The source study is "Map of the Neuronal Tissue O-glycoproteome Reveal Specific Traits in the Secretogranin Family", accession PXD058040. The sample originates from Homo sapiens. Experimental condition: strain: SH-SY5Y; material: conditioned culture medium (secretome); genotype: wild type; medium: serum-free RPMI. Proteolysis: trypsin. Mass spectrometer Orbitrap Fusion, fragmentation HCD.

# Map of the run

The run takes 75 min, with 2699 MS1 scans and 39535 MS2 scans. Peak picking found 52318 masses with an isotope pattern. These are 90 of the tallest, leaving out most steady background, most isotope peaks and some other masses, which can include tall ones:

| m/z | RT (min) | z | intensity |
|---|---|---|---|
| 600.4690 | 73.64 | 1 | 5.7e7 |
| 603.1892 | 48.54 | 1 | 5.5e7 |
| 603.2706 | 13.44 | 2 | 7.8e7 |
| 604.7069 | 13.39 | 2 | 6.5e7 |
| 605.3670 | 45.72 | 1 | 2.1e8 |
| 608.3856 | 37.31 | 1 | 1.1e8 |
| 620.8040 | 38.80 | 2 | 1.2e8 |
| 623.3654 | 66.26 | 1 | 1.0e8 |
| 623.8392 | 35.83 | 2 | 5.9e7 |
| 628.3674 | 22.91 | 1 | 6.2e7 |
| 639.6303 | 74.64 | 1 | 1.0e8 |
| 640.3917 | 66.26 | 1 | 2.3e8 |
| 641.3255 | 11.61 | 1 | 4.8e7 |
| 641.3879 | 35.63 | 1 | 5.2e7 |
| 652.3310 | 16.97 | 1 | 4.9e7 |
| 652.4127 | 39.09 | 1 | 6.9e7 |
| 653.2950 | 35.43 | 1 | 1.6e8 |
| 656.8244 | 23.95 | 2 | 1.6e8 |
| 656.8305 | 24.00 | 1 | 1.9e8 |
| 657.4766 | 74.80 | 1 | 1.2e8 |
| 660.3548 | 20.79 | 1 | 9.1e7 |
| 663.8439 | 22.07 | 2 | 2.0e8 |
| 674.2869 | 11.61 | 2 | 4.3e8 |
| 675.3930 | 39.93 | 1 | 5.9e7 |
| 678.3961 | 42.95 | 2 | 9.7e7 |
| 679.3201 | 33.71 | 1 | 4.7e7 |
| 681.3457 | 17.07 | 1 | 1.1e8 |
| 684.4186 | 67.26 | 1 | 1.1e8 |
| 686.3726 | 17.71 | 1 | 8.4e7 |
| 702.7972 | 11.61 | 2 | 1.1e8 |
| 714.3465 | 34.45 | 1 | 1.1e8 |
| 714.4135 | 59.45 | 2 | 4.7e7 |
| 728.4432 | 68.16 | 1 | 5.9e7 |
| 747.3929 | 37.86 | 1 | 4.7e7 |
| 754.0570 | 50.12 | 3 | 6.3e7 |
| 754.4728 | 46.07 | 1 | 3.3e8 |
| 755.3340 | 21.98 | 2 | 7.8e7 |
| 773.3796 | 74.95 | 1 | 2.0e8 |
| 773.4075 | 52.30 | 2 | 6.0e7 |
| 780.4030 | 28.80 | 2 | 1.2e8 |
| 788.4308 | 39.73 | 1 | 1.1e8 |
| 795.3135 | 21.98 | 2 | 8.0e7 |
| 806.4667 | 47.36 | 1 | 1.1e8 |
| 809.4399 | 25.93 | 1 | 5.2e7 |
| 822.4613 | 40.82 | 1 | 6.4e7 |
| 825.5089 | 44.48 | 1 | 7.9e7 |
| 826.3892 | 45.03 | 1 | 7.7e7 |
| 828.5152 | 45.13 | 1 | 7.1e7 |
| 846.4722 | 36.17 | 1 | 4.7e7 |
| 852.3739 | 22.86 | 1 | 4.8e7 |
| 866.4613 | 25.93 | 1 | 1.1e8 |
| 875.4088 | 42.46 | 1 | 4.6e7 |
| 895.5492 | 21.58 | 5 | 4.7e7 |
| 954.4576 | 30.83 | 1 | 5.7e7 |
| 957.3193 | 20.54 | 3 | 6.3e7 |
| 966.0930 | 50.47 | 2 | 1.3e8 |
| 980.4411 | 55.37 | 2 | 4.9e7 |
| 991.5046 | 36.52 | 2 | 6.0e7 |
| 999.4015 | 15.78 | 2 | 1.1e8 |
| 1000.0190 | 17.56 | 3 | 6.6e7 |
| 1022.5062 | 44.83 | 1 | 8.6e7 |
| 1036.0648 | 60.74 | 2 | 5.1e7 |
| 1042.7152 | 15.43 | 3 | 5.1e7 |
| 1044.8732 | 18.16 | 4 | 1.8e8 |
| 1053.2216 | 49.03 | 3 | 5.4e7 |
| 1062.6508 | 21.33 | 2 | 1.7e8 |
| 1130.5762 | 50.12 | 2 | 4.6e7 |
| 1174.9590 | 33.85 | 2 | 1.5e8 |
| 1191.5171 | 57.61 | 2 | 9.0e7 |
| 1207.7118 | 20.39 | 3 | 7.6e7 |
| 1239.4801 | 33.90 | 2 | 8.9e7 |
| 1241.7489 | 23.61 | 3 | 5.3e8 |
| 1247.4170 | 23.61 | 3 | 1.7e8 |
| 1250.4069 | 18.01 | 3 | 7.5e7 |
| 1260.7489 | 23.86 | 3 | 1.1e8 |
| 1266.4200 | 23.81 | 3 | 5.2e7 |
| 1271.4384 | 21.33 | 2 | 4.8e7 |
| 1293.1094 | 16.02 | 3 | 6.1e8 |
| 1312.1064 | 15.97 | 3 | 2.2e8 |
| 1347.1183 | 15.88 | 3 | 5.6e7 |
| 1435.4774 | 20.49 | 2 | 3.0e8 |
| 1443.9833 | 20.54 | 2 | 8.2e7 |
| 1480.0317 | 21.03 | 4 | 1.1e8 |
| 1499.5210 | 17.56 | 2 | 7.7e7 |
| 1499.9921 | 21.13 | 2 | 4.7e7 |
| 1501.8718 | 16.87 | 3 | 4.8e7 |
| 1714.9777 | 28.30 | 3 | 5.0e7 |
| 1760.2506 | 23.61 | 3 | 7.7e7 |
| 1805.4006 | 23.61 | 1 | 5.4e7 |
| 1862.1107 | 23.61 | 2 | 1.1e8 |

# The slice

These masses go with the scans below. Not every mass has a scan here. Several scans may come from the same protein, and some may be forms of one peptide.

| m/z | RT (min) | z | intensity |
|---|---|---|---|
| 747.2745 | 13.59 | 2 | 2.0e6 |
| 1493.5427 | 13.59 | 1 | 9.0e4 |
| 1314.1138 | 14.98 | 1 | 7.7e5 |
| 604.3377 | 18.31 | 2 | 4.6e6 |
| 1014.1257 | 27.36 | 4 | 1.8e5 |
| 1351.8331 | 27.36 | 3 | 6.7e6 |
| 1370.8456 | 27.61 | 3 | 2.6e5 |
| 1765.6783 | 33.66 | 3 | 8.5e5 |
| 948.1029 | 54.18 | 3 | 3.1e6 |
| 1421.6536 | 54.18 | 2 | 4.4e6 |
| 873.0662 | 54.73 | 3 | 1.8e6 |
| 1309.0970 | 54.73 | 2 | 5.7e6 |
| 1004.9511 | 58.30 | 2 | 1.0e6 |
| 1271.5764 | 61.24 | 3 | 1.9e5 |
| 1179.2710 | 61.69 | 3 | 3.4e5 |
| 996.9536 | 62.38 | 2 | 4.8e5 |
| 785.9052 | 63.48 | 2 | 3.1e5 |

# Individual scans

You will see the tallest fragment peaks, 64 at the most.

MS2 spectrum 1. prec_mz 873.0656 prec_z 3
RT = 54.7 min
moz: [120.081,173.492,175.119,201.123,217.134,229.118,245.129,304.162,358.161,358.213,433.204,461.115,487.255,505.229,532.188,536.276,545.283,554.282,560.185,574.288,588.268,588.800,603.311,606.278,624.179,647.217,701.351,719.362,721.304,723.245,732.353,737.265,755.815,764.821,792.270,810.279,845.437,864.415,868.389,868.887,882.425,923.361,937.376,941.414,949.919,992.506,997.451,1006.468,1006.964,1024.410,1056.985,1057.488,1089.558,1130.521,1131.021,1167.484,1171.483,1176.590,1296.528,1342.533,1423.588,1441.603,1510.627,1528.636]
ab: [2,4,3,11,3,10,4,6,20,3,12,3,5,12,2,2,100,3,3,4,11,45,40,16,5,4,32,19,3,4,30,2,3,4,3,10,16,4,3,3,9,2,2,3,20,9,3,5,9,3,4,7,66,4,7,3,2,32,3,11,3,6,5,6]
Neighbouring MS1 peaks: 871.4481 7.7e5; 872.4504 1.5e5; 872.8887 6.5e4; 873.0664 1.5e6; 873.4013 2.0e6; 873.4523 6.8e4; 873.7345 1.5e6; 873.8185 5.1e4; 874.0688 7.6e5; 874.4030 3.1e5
Candidate sequences:
#1 DLEFTIYDDDDVSPFLEGLEER (confidence 99%)
Peak labels: 120.08 F immonium; 175.12 y1; 201.12 a2; 217.13 int PF-CO; 229.12 b2; 245.13 int PF; 304.16 y2; 358.16 b3; 358.21 int PFL; 433.20 y3; 461.12 int DDDD; 487.26 int PFLE; 505.23 b4; 536.28 y9-H2O++; 545.28 y9++; 588.27 b5-H2O; 588.80 y10++; 603.31 y5; 606.28 b5; 701.35 b6-H2O; 719.36 b6; 732.35 y6; 845.44 y7; 864.42 b7-H2O; 868.39 y15++; 868.89 y15++ 13C; 882.43 b7; 941.41 y16-NH3++; 949.92 y16++; 992.51 y8; 997.45 b8; 1006.47 y17++; 1006.96 y17++ 13C; 1056.99 y18++; 1057.49 y18++ 13C; 1089.56 y9; 1130.52 y19++; 1131.02 y19++ 13C; 1176.59 y10; 1342.53 b11; 1423.59 b12-H2O; 1441.60 b12; 1510.63 b13-H2O; 1528.64 b13

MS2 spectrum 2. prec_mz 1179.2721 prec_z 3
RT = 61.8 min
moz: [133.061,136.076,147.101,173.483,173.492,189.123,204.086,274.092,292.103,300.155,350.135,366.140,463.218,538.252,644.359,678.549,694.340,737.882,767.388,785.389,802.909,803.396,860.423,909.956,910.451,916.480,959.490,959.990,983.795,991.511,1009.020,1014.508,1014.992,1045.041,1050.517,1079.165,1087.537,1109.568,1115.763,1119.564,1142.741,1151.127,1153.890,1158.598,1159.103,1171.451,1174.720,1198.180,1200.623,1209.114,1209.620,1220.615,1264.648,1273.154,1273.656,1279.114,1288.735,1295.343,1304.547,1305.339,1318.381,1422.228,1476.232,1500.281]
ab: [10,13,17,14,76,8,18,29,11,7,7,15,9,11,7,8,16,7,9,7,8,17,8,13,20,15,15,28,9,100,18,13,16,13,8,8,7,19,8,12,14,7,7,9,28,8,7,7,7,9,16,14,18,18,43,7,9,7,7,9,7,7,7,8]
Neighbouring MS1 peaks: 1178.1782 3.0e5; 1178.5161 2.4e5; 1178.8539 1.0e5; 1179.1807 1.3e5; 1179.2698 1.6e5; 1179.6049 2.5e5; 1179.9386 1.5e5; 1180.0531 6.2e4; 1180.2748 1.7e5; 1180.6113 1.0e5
Candidate sequences:
#1 LIHEQDLEWLQQADVVVAEVTQPSLGVGYELG (confidence 90%)
Peak labels: 136.08 Y immonium; 189.12 y2; 300.16 y3-H2O; 350.14 int GYE; 463.22 y4-H2O; 538.25 y5; 694.34 y7; 767.39 b12++; 802.91 b13++; 860.42 b14++; 909.96 b15++; 910.45 b15++ 13C; 959.49 b16++; 959.99 b16++ 13C; 991.51 y10; 1009.02 b17++; 1119.56 y11; 1158.60 b20++; 1209.11 b21++; 1209.62 b21++ 13C; 1220.62 y12; 1264.65 b22-NH3++; 1273.15 b22++; 1273.66 b22++ 13C

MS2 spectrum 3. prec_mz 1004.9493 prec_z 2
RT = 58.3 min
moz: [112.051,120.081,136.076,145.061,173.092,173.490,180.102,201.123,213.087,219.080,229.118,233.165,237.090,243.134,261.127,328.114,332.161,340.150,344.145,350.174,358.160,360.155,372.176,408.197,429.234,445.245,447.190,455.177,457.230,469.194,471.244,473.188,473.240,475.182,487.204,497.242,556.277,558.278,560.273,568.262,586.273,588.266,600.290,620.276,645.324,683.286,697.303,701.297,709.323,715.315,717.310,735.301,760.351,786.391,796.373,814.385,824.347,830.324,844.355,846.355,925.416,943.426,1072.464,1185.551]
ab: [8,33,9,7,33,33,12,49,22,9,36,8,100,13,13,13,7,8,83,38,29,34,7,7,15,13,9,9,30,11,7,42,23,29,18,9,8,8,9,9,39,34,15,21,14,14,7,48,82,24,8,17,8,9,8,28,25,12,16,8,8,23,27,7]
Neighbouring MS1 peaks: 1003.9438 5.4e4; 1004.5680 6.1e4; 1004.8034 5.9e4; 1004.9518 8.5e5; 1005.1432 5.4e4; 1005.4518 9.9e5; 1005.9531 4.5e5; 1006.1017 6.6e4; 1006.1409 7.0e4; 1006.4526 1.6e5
Candidate sequences:
#1 DIDIEDLEELDPDFIM[Oxidation]A (confidence 99%)
Peak labels: 120.08 F immonium; 173.09 y2-CH4SO; 201.12 a2; 213.09 int DP; 219.08 y2-H2O; 229.12 b2; 237.09 y2; 243.13 int IE; 261.13 int IM[Oxidation]; 328.11 int DPD; 340.15 int DIE-H2O; 344.15 b3; 350.17 y3; 358.16 int DIE; 360.16 int PDF; 372.18 int LEE; 408.20 int FIM[Oxidation]; 429.23 a4; 457.23 b4; 471.24 int IDIE; 473.19 int DIED; 473.24 int PDFI; 475.18 int DPDF; 487.20 int EDLE; 497.24 y4; 558.28 a5; 568.26 b5-H2O; 586.27 b5; 620.28 int PDFIM[Oxidation]; 645.32 y6-CH4SO; 683.29 b6-H2O; 701.30 b6; 709.32 y6; 760.35 y7-CH4SO; 786.39 a7; 796.37 b7-H2O; 814.39 b7; 824.35 y7; 925.42 b8-H2O; 943.43 b8; 1072.46 b9; 1185.55 b10

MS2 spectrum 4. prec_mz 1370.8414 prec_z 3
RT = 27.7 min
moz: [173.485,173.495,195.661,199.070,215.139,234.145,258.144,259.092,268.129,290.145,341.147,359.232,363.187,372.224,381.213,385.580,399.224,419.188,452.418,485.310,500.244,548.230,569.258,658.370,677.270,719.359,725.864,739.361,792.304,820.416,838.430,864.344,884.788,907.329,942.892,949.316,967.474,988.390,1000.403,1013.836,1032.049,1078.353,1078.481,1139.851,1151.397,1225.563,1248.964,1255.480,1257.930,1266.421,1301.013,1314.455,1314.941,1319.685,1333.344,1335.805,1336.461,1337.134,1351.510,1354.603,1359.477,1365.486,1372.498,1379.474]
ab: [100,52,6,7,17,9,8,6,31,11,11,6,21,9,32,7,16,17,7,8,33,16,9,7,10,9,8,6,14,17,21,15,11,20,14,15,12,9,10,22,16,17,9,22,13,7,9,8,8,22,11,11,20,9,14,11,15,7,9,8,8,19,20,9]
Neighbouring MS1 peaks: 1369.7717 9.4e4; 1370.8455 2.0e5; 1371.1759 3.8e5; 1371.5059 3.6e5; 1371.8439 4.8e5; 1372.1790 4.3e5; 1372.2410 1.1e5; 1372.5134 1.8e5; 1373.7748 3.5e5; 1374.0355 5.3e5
Candidate sequences:
#1 [Carbamidomethyl]-EVLPDQVEEEEENDDQEEEEEDEDDEDDEEEDR (confidence 50%)
#2 E[Carbamidomethyl]VLPDQVEEEEENDDQEEEEEDEDDEDDEEEDR (confidence 15%)
Positional isomers that this scan does not fully resolve.
Peak labels for the first candidate: 258.14 a2; 268.13 b2-H2O; 290.15 y2; 341.15 int PDQ; 381.21 b3-H2O; 399.22 b3; 419.19 y3; 548.23 y4; 569.26 int PDQVE; 677.27 y5; 739.36 b6; 792.30 y6; 820.42 b7-H2O; 838.43 b7; 884.79 y14++; 907.33 y7; 949.32 y15++; 967.47 b8; 1013.84 y16++; 1078.35 y17++; 1151.40 y9; 1225.56 b10; 1266.42 y10; 1354.60 b11

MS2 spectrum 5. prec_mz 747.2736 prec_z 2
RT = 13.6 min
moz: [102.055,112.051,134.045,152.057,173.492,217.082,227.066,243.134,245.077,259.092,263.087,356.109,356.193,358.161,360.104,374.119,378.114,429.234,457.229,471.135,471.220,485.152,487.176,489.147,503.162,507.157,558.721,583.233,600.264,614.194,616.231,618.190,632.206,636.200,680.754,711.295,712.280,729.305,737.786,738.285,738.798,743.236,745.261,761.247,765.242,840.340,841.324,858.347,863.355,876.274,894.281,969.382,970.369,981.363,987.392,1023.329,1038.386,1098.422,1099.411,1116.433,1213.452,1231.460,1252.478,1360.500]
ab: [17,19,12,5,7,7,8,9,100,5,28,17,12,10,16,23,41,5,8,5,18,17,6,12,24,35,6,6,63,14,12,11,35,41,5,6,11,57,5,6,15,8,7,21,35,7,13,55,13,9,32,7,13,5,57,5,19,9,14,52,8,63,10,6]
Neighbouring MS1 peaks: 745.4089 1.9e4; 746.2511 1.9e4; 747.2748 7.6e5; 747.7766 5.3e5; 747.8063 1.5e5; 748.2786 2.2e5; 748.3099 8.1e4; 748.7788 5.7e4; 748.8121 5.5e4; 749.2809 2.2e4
Candidate sequences:
#1 INQDEEEEEDED (confidence 99%)
Peak labels: 102.06 E immonium; 134.05 y1; 245.08 y2-H2O; 259.09 int EE; 263.09 y2; 356.11 int DEE-H2O; 356.19 b3; 360.10 y3-H2O; 374.12 int DEE; 378.11 y3; 471.22 b4; 487.18 int NQDE; 489.15 y4-H2O; 503.16 int DEEE; 507.16 y4; 583.23 b5-NH3; 600.26 b5; 618.19 y5-H2O; 636.20 y5; 711.30 b6-H2O; 712.28 b6-NH3; 729.31 b6; 765.24 y6; 840.34 b7-H2O; 841.32 b7-NH3; 858.35 b7; 876.27 y7-H2O; 894.28 y7; 969.38 b8-H2O; 970.37 b8-NH3; 987.39 b8; 1023.33 y8; 1098.42 b9-H2O; 1099.41 b9-NH3; 1116.43 b9; 1213.45 b10-H2O; 1231.46 b10; 1360.50 b11

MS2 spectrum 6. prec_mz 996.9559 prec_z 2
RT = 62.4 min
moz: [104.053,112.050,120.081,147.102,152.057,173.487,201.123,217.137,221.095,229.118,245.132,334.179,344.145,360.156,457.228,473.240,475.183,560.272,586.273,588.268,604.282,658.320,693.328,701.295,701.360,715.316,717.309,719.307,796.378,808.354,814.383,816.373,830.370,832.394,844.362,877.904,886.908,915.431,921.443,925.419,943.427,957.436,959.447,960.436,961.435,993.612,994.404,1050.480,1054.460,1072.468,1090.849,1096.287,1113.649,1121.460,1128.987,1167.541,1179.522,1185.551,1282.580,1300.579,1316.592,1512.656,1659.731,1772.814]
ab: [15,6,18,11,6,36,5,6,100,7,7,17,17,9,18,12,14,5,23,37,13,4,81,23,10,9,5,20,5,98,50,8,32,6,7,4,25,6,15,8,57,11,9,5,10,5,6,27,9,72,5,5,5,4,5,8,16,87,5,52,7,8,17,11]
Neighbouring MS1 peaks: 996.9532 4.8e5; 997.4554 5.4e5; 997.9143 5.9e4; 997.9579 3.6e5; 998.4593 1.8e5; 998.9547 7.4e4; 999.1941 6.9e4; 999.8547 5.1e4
Relative to scan 3, the neutral mass is about 15.99 Da lighter. Recurring here: scan 3's b3, b4, b5, b6, b7, b8, b9 and b10. Shifted by that mass: scan 3's y3 to 334.18, y6 to 693.33, y7 to 808.35.
Candidate sequences:
#1 DIDIEDLEELDPDFIMA (confidence 99%)
Peak labels: 104.05 M immonium; 120.08 F immonium; 201.12 a2; 217.14 int IM-CO; 221.10 y2; 229.12 b2; 245.13 int IM; 334.18 y3; 344.15 b3; 360.16 int PDF; 457.23 b4; 473.24 int PDFI; 475.18 int DPDF; 586.27 b5; 604.28 int PDFIM; 693.33 y6; 701.30 b6; 796.38 b7-H2O; 808.35 y7; 814.38 b7; 915.43 a8; 921.44 y8; 925.42 b8-H2O; 943.43 b8; 1050.48 y9; 1054.46 b9-H2O; 1072.47 b9; 1167.54 b10-H2O; 1179.52 y10; 1185.55 b10; 1300.58 b11; 1512.66 b13; 1659.73 b14; 1772.81 b15

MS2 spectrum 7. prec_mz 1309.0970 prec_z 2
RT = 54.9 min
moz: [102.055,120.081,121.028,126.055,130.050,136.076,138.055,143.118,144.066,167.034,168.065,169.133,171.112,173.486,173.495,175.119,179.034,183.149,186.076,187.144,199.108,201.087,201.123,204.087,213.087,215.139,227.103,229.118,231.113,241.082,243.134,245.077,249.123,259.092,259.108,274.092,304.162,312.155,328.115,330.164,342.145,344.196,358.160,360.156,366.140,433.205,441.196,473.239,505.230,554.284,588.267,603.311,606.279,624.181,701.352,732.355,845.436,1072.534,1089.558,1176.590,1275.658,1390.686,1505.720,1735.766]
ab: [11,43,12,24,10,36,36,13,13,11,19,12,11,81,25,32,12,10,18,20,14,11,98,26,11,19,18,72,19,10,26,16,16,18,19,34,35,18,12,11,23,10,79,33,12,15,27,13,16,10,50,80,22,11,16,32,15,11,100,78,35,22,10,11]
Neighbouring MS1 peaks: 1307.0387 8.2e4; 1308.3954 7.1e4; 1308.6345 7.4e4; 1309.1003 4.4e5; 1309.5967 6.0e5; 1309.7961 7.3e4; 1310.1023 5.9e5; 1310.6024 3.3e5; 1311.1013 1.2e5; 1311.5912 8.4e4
Same neutral mass as scan 1, in a different charge state and at about the same time. Recurring here: scan 1's y1, y2, y3, y5, y6, y7, y9 and y10.
Candidate sequences:
#1 DLEFTIYDDDDVSPFLEGLEER (confidence 99%)
Peak labels: 102.06 E immonium; 120.08 F immonium; 136.08 Y immonium; 143.12 int GL-CO; 171.11 int GL; 175.12 y1; 187.14 int TI-CO; 201.12 a2; 215.14 int TI; 229.12 b2; 231.11 int FT-H2O; 241.08 int EE-H2O; 243.13 int LE; 249.12 int FT; 259.09 int EE; 304.16 y2; 330.16 a3; 358.16 b3; 433.21 y3; 505.23 b4; 588.27 b5-H2O; 603.31 y5; 606.28 b5; 701.35 b6-H2O; 732.36 y6; 845.44 y7; 1072.53 y9-NH3; 1089.56 y9; 1176.59 y10; 1275.66 y11; 1390.69 y12; 1505.72 y13; 1735.77 y15

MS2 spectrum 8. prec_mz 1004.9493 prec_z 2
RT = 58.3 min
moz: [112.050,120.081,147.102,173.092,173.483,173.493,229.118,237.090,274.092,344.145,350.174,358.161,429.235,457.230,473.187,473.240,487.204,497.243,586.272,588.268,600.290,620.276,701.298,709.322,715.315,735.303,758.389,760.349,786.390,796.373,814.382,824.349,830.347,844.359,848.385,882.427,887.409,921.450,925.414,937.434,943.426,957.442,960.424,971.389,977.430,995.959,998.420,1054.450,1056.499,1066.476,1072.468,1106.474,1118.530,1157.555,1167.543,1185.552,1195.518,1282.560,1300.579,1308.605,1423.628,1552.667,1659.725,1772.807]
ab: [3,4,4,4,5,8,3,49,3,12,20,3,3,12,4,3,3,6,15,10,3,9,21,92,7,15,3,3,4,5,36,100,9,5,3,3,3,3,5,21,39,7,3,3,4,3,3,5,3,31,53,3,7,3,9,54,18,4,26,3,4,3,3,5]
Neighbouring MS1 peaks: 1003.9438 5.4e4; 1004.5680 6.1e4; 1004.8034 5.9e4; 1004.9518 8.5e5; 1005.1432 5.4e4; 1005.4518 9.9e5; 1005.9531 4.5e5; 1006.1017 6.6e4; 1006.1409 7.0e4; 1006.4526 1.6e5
Same precursor as scan 3 and at about the same time. Shared peaks include scan 3's b8, b9, b10, y2, y3, y4, y6 and y7.
Candidate sequences:
#1 DIDIEDLEELDPDFIM[Oxidation]A (confidence 99%)
Peak labels: 120.08 F immonium; 173.09 y2-CH4SO; 229.12 b2; 237.09 y2; 344.15 b3; 350.17 y3; 358.16 int DIE; 429.24 a4; 457.23 b4; 473.19 int DIED; 473.24 int PDFI; 487.20 int EDLE; 497.24 y4; 586.27 b5; 620.28 int PDFIM[Oxidation]; 701.30 b6; 709.32 y6; 760.35 y7-CH4SO; 786.39 a7; 796.37 b7-H2O; 814.38 b7; 824.35 y7; 925.41 b8-H2O; 937.43 y8; 943.43 b8; 1054.45 b9-H2O; 1066.48 y9; 1072.47 b9; 1157.56 a10; 1167.54 b10-H2O; 1185.55 b10; 1195.52 y10; 1282.56 b11-H2O; 1300.58 b11; 1308.61 y11; 1423.63 y12; 1552.67 y13; 1659.73 b14; 1772.81 b15

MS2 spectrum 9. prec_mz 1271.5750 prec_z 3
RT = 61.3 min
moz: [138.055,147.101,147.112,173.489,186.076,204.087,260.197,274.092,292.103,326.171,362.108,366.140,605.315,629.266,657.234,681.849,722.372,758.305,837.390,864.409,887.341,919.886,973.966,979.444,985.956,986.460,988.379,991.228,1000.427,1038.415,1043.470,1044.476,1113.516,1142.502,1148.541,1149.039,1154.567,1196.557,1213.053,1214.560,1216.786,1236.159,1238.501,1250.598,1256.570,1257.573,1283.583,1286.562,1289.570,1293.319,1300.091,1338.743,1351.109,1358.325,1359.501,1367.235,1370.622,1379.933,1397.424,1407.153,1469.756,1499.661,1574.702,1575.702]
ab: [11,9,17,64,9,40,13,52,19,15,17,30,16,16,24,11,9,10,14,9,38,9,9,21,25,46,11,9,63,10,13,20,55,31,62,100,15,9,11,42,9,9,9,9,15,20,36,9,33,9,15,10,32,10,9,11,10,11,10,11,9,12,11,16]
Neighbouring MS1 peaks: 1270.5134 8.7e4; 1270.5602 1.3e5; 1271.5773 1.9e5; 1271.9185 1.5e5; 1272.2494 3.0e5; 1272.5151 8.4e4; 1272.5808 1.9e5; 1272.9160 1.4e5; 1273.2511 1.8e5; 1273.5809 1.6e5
Candidate sequences:
#1 [Gln->pyro-Glu]-QGLEAM[Oxidation]EEILTSSEPLDPAEVGDLFYDC[Carbamidomethyl]VDTEIK (confidence 90%)
Peak labels: 147.11 y1; 260.20 y2; 326.17 int PLD; 605.32 y5; 629.27 b6; 758.31 b7; 837.39 y14++; 864.41 y7; 887.34 b8; 979.44 y8; 985.96 y17++; 986.46 y17++ 13C; 1000.43 b9; 1043.47 y18++; 1113.52 b10; 1142.50 y9; 1148.54 y20++; 1149.04 y20++ 13C; 1196.56 b11-H2O; 1213.05 y21++; 1214.56 b11; 1256.57 y22++; 1283.58 b12-H2O; 1289.57 y10; 1300.09 y23++; 1370.62 b13-H2O; 1407.15 y25++; 1499.66 b14-H2O; 1574.70 y13; 1575.70 y13 13C

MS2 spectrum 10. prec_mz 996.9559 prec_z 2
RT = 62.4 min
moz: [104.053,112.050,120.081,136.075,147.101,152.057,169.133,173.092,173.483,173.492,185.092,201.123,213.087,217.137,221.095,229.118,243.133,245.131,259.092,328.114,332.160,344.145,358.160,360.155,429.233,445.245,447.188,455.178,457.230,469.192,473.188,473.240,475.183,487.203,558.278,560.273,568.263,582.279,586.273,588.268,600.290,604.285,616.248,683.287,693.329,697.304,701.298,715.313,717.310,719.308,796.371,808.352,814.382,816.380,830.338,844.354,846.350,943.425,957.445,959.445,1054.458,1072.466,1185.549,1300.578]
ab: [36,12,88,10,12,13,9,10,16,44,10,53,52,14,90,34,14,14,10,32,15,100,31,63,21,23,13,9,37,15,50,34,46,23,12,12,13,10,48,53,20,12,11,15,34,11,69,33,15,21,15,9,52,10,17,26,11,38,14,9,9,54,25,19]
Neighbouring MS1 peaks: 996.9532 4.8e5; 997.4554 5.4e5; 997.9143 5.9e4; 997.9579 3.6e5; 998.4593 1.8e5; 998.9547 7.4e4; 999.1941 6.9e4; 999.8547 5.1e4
Same precursor as scan 6 and at about the same time. Recurring here: scan 6's b7, b8, b9, b10, b11, y2, y6 and y7.
Candidate sequences:
#1 DIDIEDLEELDPDFIMA (confidence 99%)
Peak labels: 104.05 M immonium; 120.08 F immonium; 185.09 int DP-CO; 201.12 a2; 213.09 int DP; 217.14 int IM-CO; 221.10 y2; 229.12 b2; 243.13 int IE; 245.13 int IM; 259.09 int EE; 328.11 int DPD; 344.15 b3; 358.16 int DIE; 360.16 int PDF; 429.23 a4; 457.23 b4; 473.19 int DIED; 473.24 int PDFI; 475.18 int DPDF; 487.20 int EDLE; 558.28 a5; 568.26 b5-H2O; 586.27 b5; 683.29 b6-H2O; 693.33 y6; 701.30 b6; 796.37 b7-H2O; 808.35 y7; 814.38 b7; 943.43 b8; 1054.46 b9-H2O; 1072.47 b9; 1185.55 b10; 1300.58 b11

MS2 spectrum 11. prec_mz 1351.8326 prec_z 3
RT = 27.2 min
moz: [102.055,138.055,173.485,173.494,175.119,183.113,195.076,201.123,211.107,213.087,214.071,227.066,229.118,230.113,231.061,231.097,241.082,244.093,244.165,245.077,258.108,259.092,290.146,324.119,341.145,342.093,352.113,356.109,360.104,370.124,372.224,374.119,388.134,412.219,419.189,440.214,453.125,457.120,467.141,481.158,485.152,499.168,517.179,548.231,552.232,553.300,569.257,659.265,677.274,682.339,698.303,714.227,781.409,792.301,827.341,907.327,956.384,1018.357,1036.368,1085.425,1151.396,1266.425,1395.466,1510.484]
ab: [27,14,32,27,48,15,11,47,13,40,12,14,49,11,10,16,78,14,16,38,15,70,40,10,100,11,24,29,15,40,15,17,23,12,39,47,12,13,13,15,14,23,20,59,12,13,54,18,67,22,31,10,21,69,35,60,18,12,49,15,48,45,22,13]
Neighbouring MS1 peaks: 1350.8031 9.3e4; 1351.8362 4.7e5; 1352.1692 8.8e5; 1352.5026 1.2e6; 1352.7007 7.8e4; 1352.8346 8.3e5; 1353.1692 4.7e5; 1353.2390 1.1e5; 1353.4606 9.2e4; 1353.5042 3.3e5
Candidate sequences:
#1 EVLPDQVEEEEENDDQEEEEEDEDDEDDEEEDR (confidence 90%)
Peak labels: 102.06 a1; 175.12 y1; 201.12 a2; 211.11 b2-H2O; 213.09 int PD; 227.07 int ED-H2O; 229.12 b2; 230.11 int QE-CO; 231.06 int DD; 231.10 int EE-CO; 241.08 int EE-H2O; 244.09 int DQ; 245.08 int ED; 258.11 int QE; 259.09 int EE; 290.15 y2; 341.15 int PDQ; 342.09 int DED-H2O; 356.11 int EED-H2O; 360.10 int DED; 370.12 int EEE-H2O; 374.12 int EED; 388.13 int EEE; 419.19 y3; 440.21 int PDQV; 517.18 int EEEE; 548.23 y4; 569.26 int PDQVE; 659.27 y5-H2O; 677.27 y5; 682.34 b6; 698.30 int PDQVEE; 781.41 b7; 792.30 y6; 907.33 y7; 1018.36 y8-H2O; 1036.37 y8; 1151.40 y9; 1266.43 y10; 1395.47 y11; 1510.48 y12

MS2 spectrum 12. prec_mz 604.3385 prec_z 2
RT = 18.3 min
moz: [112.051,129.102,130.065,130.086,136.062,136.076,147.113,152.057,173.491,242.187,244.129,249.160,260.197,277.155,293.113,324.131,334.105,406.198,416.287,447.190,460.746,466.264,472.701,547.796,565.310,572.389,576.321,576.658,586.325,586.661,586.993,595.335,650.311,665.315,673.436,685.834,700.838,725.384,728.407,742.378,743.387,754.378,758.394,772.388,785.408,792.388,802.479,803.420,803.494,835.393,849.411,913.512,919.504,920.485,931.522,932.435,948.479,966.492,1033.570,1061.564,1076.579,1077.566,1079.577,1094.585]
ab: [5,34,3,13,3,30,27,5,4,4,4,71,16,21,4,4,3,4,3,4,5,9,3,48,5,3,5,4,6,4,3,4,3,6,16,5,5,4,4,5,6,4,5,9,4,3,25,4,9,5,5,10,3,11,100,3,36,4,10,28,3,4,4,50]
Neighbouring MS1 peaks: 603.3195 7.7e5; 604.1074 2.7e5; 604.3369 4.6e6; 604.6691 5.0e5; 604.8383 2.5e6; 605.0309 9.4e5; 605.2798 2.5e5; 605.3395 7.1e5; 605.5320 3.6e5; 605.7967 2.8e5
Candidate sequences:
#1 IYEETRGVLK (confidence 99%)
Peak labels: 129.10 y1-H2O; 130.09 y1-NH3; 136.08 Y immonium; 147.11 y1; 242.19 y2-H2O; 249.16 a2; 260.20 y2; 277.16 b2; 293.11 int YE; 406.20 b3; 416.29 y4; 466.26 y8++; 547.80 y9++; 572.39 y5; 595.34 precursor-H2O++; 673.44 y6; 792.39 b6; 802.48 y7; 849.41 b7; 913.51 y8-H2O; 920.49 a8; 931.52 y8; 948.48 b8; 1033.57 a9; 1061.56 b9; 1076.58 y9-H2O; 1077.57 y9-NH3; 1094.59 y9

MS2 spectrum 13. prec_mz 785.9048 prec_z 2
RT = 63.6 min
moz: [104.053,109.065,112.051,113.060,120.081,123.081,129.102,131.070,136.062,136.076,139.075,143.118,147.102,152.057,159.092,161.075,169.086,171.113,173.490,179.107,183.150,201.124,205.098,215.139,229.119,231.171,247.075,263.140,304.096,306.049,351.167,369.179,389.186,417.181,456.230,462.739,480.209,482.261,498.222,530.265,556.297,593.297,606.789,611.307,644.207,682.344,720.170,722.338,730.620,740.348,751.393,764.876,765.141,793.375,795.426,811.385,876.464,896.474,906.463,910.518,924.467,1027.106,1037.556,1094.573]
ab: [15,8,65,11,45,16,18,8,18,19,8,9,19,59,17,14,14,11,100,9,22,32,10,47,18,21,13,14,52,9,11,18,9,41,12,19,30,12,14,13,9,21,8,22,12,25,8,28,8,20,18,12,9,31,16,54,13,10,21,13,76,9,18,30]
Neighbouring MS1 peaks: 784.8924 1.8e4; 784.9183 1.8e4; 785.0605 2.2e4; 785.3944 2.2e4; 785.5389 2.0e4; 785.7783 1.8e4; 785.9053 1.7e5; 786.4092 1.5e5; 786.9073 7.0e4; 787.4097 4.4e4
Candidate sequences:
#1 EPAAEIEALLGMDLV (confidence 99%)
Peak labels: 104.05 M immonium; 231.17 y2; 304.10 int GMD; 351.17 b4-H2O; 369.18 b4; 417.18 int LGMD; 480.21 b5-H2O; 482.26 int PAAEI; 498.22 b5; 593.30 b6-H2O; 611.31 b6; 722.34 b7-H2O; 740.35 b7; 793.38 b8-H2O; 811.39 b8; 896.47 a9; 906.46 b9-H2O; 924.47 b9; 1037.56 b10; 1094.57 b11

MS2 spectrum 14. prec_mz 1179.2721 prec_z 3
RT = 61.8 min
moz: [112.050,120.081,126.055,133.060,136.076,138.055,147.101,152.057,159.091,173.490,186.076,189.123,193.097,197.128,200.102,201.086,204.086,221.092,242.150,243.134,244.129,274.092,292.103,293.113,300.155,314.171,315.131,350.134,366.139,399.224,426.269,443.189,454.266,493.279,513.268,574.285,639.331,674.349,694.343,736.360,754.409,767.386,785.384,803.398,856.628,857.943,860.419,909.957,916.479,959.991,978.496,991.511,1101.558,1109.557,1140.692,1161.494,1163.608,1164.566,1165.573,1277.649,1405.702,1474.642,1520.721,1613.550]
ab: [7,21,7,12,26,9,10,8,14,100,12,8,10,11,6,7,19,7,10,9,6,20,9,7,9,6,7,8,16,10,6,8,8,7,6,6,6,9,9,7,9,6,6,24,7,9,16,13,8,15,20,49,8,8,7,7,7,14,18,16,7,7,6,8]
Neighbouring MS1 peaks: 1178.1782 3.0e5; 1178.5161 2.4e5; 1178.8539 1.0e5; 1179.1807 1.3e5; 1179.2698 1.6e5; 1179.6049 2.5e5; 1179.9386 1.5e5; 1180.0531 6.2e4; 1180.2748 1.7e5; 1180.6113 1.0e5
The same precursor as scan 2 and at about the same time. Shared peaks include that scan's b12++, b14++, b15++, y2, y7 and y10.
Candidate sequences:
#1 LIHEQDLEWLQQADVVVAEVTQPSLGVGYELG (confidence 90%)
Peak labels: 136.08 Y immonium; 159.09 W immonium; 189.12 y2; 300.16 y3-H2O; 314.17 int DVV; 315.13 int QAD; 350.13 int GYE; 399.22 int VVAE; 443.19 int QQAD; 454.27 int PSLGV; 493.28 b4; 574.29 b9-NH3++; 639.33 b10++; 694.34 y7; 736.36 b6; 767.39 b12++; 860.42 b14++; 909.96 b15++; 978.50 b8; 991.51 y10; 1101.56 y11-H2O; 1164.57 b9; 1165.57 b9 13C; 1277.65 b10; 1405.70 b11

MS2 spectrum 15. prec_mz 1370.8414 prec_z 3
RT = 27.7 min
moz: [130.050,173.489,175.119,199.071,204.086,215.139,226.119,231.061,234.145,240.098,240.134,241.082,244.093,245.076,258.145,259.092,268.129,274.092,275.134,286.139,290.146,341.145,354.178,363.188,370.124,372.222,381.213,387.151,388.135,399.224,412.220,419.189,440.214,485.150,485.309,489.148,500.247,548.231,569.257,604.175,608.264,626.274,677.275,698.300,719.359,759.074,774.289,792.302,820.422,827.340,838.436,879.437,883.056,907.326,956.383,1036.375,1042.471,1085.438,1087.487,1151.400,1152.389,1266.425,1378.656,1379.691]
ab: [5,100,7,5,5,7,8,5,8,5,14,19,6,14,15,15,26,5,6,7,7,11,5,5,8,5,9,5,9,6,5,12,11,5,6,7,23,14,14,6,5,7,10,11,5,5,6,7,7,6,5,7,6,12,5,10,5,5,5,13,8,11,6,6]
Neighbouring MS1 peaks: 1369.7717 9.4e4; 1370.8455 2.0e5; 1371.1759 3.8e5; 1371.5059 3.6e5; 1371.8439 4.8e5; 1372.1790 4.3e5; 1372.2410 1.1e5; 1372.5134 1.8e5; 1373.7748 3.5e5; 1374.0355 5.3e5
Candidate sequences:
#1 [Carbamidomethyl]-EVLPDQVEEEEENDDQEEEEEDEDDEDDEEEDR (confidence 25%)
#2 E[Carbamidomethyl]VLPDQVEEEEENDDQEEEEEDEDDEDDEEEDR (confidence 10%)
Positional isomers that this scan does not fully resolve.
Peak labels for the first candidate: 175.12 y1; 258.15 a2; 268.13 b2-H2O; 286.14 b2; 290.15 y2; 341.15 int PDQ; 370.12 int EEE-H2O; 381.21 b3-H2O; 387.15 int QEE; 388.14 int EEE; 399.22 b3; 419.19 y3; 440.21 int PDQV; 489.15 int EDED; 548.23 y4; 569.26 int PDQVE; 677.28 y5; 698.30 int PDQVEE; 774.29 y6-H2O; 792.30 y6; 820.42 b7-H2O; 838.44 b7; 907.33 y7; 1036.38 y8; 1151.40 y9; 1266.43 y10

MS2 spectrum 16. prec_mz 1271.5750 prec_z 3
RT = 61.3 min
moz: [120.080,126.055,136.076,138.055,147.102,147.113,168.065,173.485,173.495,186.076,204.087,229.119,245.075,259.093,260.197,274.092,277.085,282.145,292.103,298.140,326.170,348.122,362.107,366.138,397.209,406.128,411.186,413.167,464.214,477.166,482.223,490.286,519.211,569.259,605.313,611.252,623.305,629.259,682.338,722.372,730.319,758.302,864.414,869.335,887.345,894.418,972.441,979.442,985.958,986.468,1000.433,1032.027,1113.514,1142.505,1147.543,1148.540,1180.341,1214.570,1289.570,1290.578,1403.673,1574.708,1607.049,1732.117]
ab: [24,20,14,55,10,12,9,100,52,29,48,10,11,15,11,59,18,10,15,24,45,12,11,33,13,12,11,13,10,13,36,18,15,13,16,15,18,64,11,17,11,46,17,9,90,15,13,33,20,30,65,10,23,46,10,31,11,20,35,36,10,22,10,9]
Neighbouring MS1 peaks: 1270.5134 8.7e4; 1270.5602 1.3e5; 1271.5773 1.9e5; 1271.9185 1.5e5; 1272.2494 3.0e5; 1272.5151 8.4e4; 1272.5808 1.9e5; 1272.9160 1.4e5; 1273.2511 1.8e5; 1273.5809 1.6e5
The same precursor as scan 9 and at about the same time. Recurring here: that scan's y5, y7, y8, y9, y10, y13, y17++ and y20++.
Candidate sequences:
#1 [Gln->pyro-Glu]-QGLEAM[Oxidation]EEILTSSEPLDPAEVGDLFYDC[Carbamidomethyl]VDTEIK (confidence 90%)
Peak labels: 120.08 F immonium; 136.08 Y immonium; 147.11 y1; 229.12 int LD; 259.09 int EE; 260.20 y2; 277.09 int M[Oxidation]E; 282.15 b3; 298.14 int PAE; 326.17 int PLD; 348.12 int EAM[Oxidation]; 397.21 int LDPA; 406.13 int M[Oxidation]EE; 411.19 b4; 413.17 int DPAE; 464.21 b5-H2O; 477.17 int EAM[Oxidation]E; 482.22 b5; 490.29 y4; 519.21 int M[Oxidation]EEI; 569.26 int PAEVGD; 605.31 y5; 611.25 b6-H2O; 623.31 int PLDPAE; 629.26 b6; 758.30 b7; 864.41 y7; 869.34 b8-H2O; 887.35 b8; 972.44 a9; 979.44 y8; 985.96 y17++; 986.47 y17++ 13C; 1000.43 b9; 1113.51 b10; 1142.51 y9; 1148.54 y20++; 1214.57 b11; 1289.57 y10; 1290.58 y10 13C; 1574.71 y13

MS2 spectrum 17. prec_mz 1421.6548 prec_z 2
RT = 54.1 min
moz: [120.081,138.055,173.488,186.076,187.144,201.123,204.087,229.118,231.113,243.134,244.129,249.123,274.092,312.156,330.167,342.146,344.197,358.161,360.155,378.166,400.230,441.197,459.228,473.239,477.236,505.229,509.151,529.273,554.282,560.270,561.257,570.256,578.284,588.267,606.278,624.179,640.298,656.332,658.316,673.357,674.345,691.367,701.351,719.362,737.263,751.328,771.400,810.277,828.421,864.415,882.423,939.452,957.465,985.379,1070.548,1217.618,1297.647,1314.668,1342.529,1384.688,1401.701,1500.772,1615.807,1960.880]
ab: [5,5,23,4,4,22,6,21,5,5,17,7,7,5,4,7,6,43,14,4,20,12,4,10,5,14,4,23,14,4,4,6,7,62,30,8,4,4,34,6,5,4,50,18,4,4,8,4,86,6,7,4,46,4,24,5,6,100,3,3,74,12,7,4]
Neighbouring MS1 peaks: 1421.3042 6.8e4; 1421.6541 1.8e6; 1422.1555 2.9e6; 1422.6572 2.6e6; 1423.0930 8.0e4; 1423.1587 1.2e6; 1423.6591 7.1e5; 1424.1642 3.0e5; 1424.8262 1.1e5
Compared with scan 7, this peptide measures about 225.12 Da heavier. Shared peaks include that scan's b2, b3, b4 and b5. Shifted by that mass: scan 7's y1 to 400.23 (y3 here), y2 to 529.27 (y4 here), y3 to 658.32 (y5 here), y5 to 828.42 (y7 here), y6 to 957.47 (y8 here).
Candidate sequences:
#1 DLEFTIYDDDDVSPFLEGLEERPQ (confidence 99%)
Peak labels: 120.08 F immonium; 201.12 a2; 229.12 b2; 231.11 int FT-H2O; 243.13 int LE; 244.13 y2; 249.12 int FT; 330.17 a3; 358.16 b3; 360.16 int EFT-H2O; 378.17 int EFT; 400.23 y3; 477.24 a4; 505.23 b4; 509.15 int YDDD; 529.27 y4; 578.28 a5; 588.27 b5-H2O; 606.28 b5; 658.32 y5; 691.37 a6; 701.35 y12++; 719.36 b6; 771.40 y6; 828.42 y7; 864.42 b7-H2O; 882.42 b7; 939.45 y8-H2O; 957.47 y8; 1070.55 y9; 1217.62 y10; 1297.65 y11-NH3; 1314.67 y11; 1342.53 b11; 1401.70 y12; 1500.77 y13; 1615.81 y14; 1960.88 y17

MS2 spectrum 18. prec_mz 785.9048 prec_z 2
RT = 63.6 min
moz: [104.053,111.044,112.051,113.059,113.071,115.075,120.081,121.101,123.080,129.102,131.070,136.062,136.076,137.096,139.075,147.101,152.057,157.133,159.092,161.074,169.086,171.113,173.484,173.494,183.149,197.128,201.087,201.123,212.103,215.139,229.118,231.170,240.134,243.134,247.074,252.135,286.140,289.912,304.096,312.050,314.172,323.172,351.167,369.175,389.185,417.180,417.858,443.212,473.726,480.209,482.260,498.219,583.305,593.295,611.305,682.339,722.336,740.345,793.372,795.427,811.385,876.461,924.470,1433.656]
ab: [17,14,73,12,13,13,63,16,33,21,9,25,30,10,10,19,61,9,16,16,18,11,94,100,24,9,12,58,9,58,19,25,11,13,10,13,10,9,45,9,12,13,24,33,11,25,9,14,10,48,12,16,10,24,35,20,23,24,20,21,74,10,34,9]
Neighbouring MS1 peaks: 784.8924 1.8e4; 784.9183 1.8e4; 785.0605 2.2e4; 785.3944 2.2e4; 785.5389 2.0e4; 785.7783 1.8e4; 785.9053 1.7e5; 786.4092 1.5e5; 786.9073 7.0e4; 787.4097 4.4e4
Same precursor as scan 13 and at about the same time. The peaks in common include that scan's b4, b5, b6, b7, b8, b9 and y2.
Candidate sequences:
#1 EPAAEIEALLGMDLV (confidence 99%)
Peak labels: 104.05 M immonium; 231.17 y2; 240.13 int PAA; 304.10 int GMD; 314.17 int AEI; 351.17 b4-H2O; 369.18 b4; 417.18 int LGMD; 443.21 int AEIE; 480.21 b5-H2O; 482.26 int PAAEI; 498.22 b5; 583.31 a6; 593.30 b6-H2O; 611.31 b6; 722.34 b7-H2O; 740.35 b7; 793.37 b8-H2O; 811.39 b8; 924.47 b9

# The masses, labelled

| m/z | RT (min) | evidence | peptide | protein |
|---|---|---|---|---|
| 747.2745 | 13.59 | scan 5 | INQDEEEEEDED | RPL22 |
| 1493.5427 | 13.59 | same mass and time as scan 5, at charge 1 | INQDEEEEEDED | RPL22 |
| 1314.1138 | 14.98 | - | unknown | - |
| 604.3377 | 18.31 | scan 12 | IYEETRGVLK | H4C1 |
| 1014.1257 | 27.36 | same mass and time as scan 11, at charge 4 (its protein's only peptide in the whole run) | EVLPDQVEEEEENDDQEEEEEDEDDEDDEEEDR | LAS1L (rests on one peptide) |
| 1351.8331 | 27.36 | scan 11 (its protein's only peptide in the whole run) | EVLPDQVEEEEENDDQEEEEEDEDDEDDEEEDR | LAS1L (rests on one peptide) |
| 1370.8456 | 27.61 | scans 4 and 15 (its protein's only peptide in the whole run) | [Carbamidomethyl]-EVLPDQVEEEEENDDQEEEEEDEDDEDDEEEDR (only a guess) | LAS1L, if the peptide is right (rests on one peptide) |
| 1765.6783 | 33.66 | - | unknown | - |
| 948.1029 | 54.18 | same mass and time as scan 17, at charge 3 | DLEFTIYDDDDVSPFLEGLEERPQ | PSMA1 |
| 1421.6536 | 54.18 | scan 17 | DLEFTIYDDDDVSPFLEGLEERPQ | PSMA1 |
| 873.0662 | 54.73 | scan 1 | DLEFTIYDDDDVSPFLEGLEER | PSMA1 |
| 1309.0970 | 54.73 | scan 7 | DLEFTIYDDDDVSPFLEGLEER | PSMA1 |
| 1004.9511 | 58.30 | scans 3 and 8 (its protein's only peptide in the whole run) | DIDIEDLEELDPDFIM[Oxidation]A | EIF3A (rests on one peptide) |
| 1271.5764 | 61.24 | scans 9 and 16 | [Gln->pyro-Glu]-QGLEAM[Oxidation]EEILTSSEPLDPAEVGDLFYDC[Carbamidomethyl]VDTEIK | SCRN1 |
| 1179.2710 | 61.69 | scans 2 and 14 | LIHEQDLEWLQQADVVVAEVTQPSLGVGYELG | DNPH1 |
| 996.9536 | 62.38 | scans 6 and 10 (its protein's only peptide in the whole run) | DIDIEDLEELDPDFIMA | EIF3A (rests on one peptide) |
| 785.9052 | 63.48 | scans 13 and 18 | EPAAEIEALLGMDLV | SCRN1 |

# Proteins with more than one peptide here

- Scans 1, 7 and 17: 2 peptides of Proteasome subunit alpha type-1 (PSMA1, P25786). These scans cover residues 218-241 of its 263 residues.
- Scans 9, 13, 16 and 18: 2 peptides of Secernin-1 (SCRN1, Q12765). These scans cover residues 99-113 and 378-411 of its 414 residues.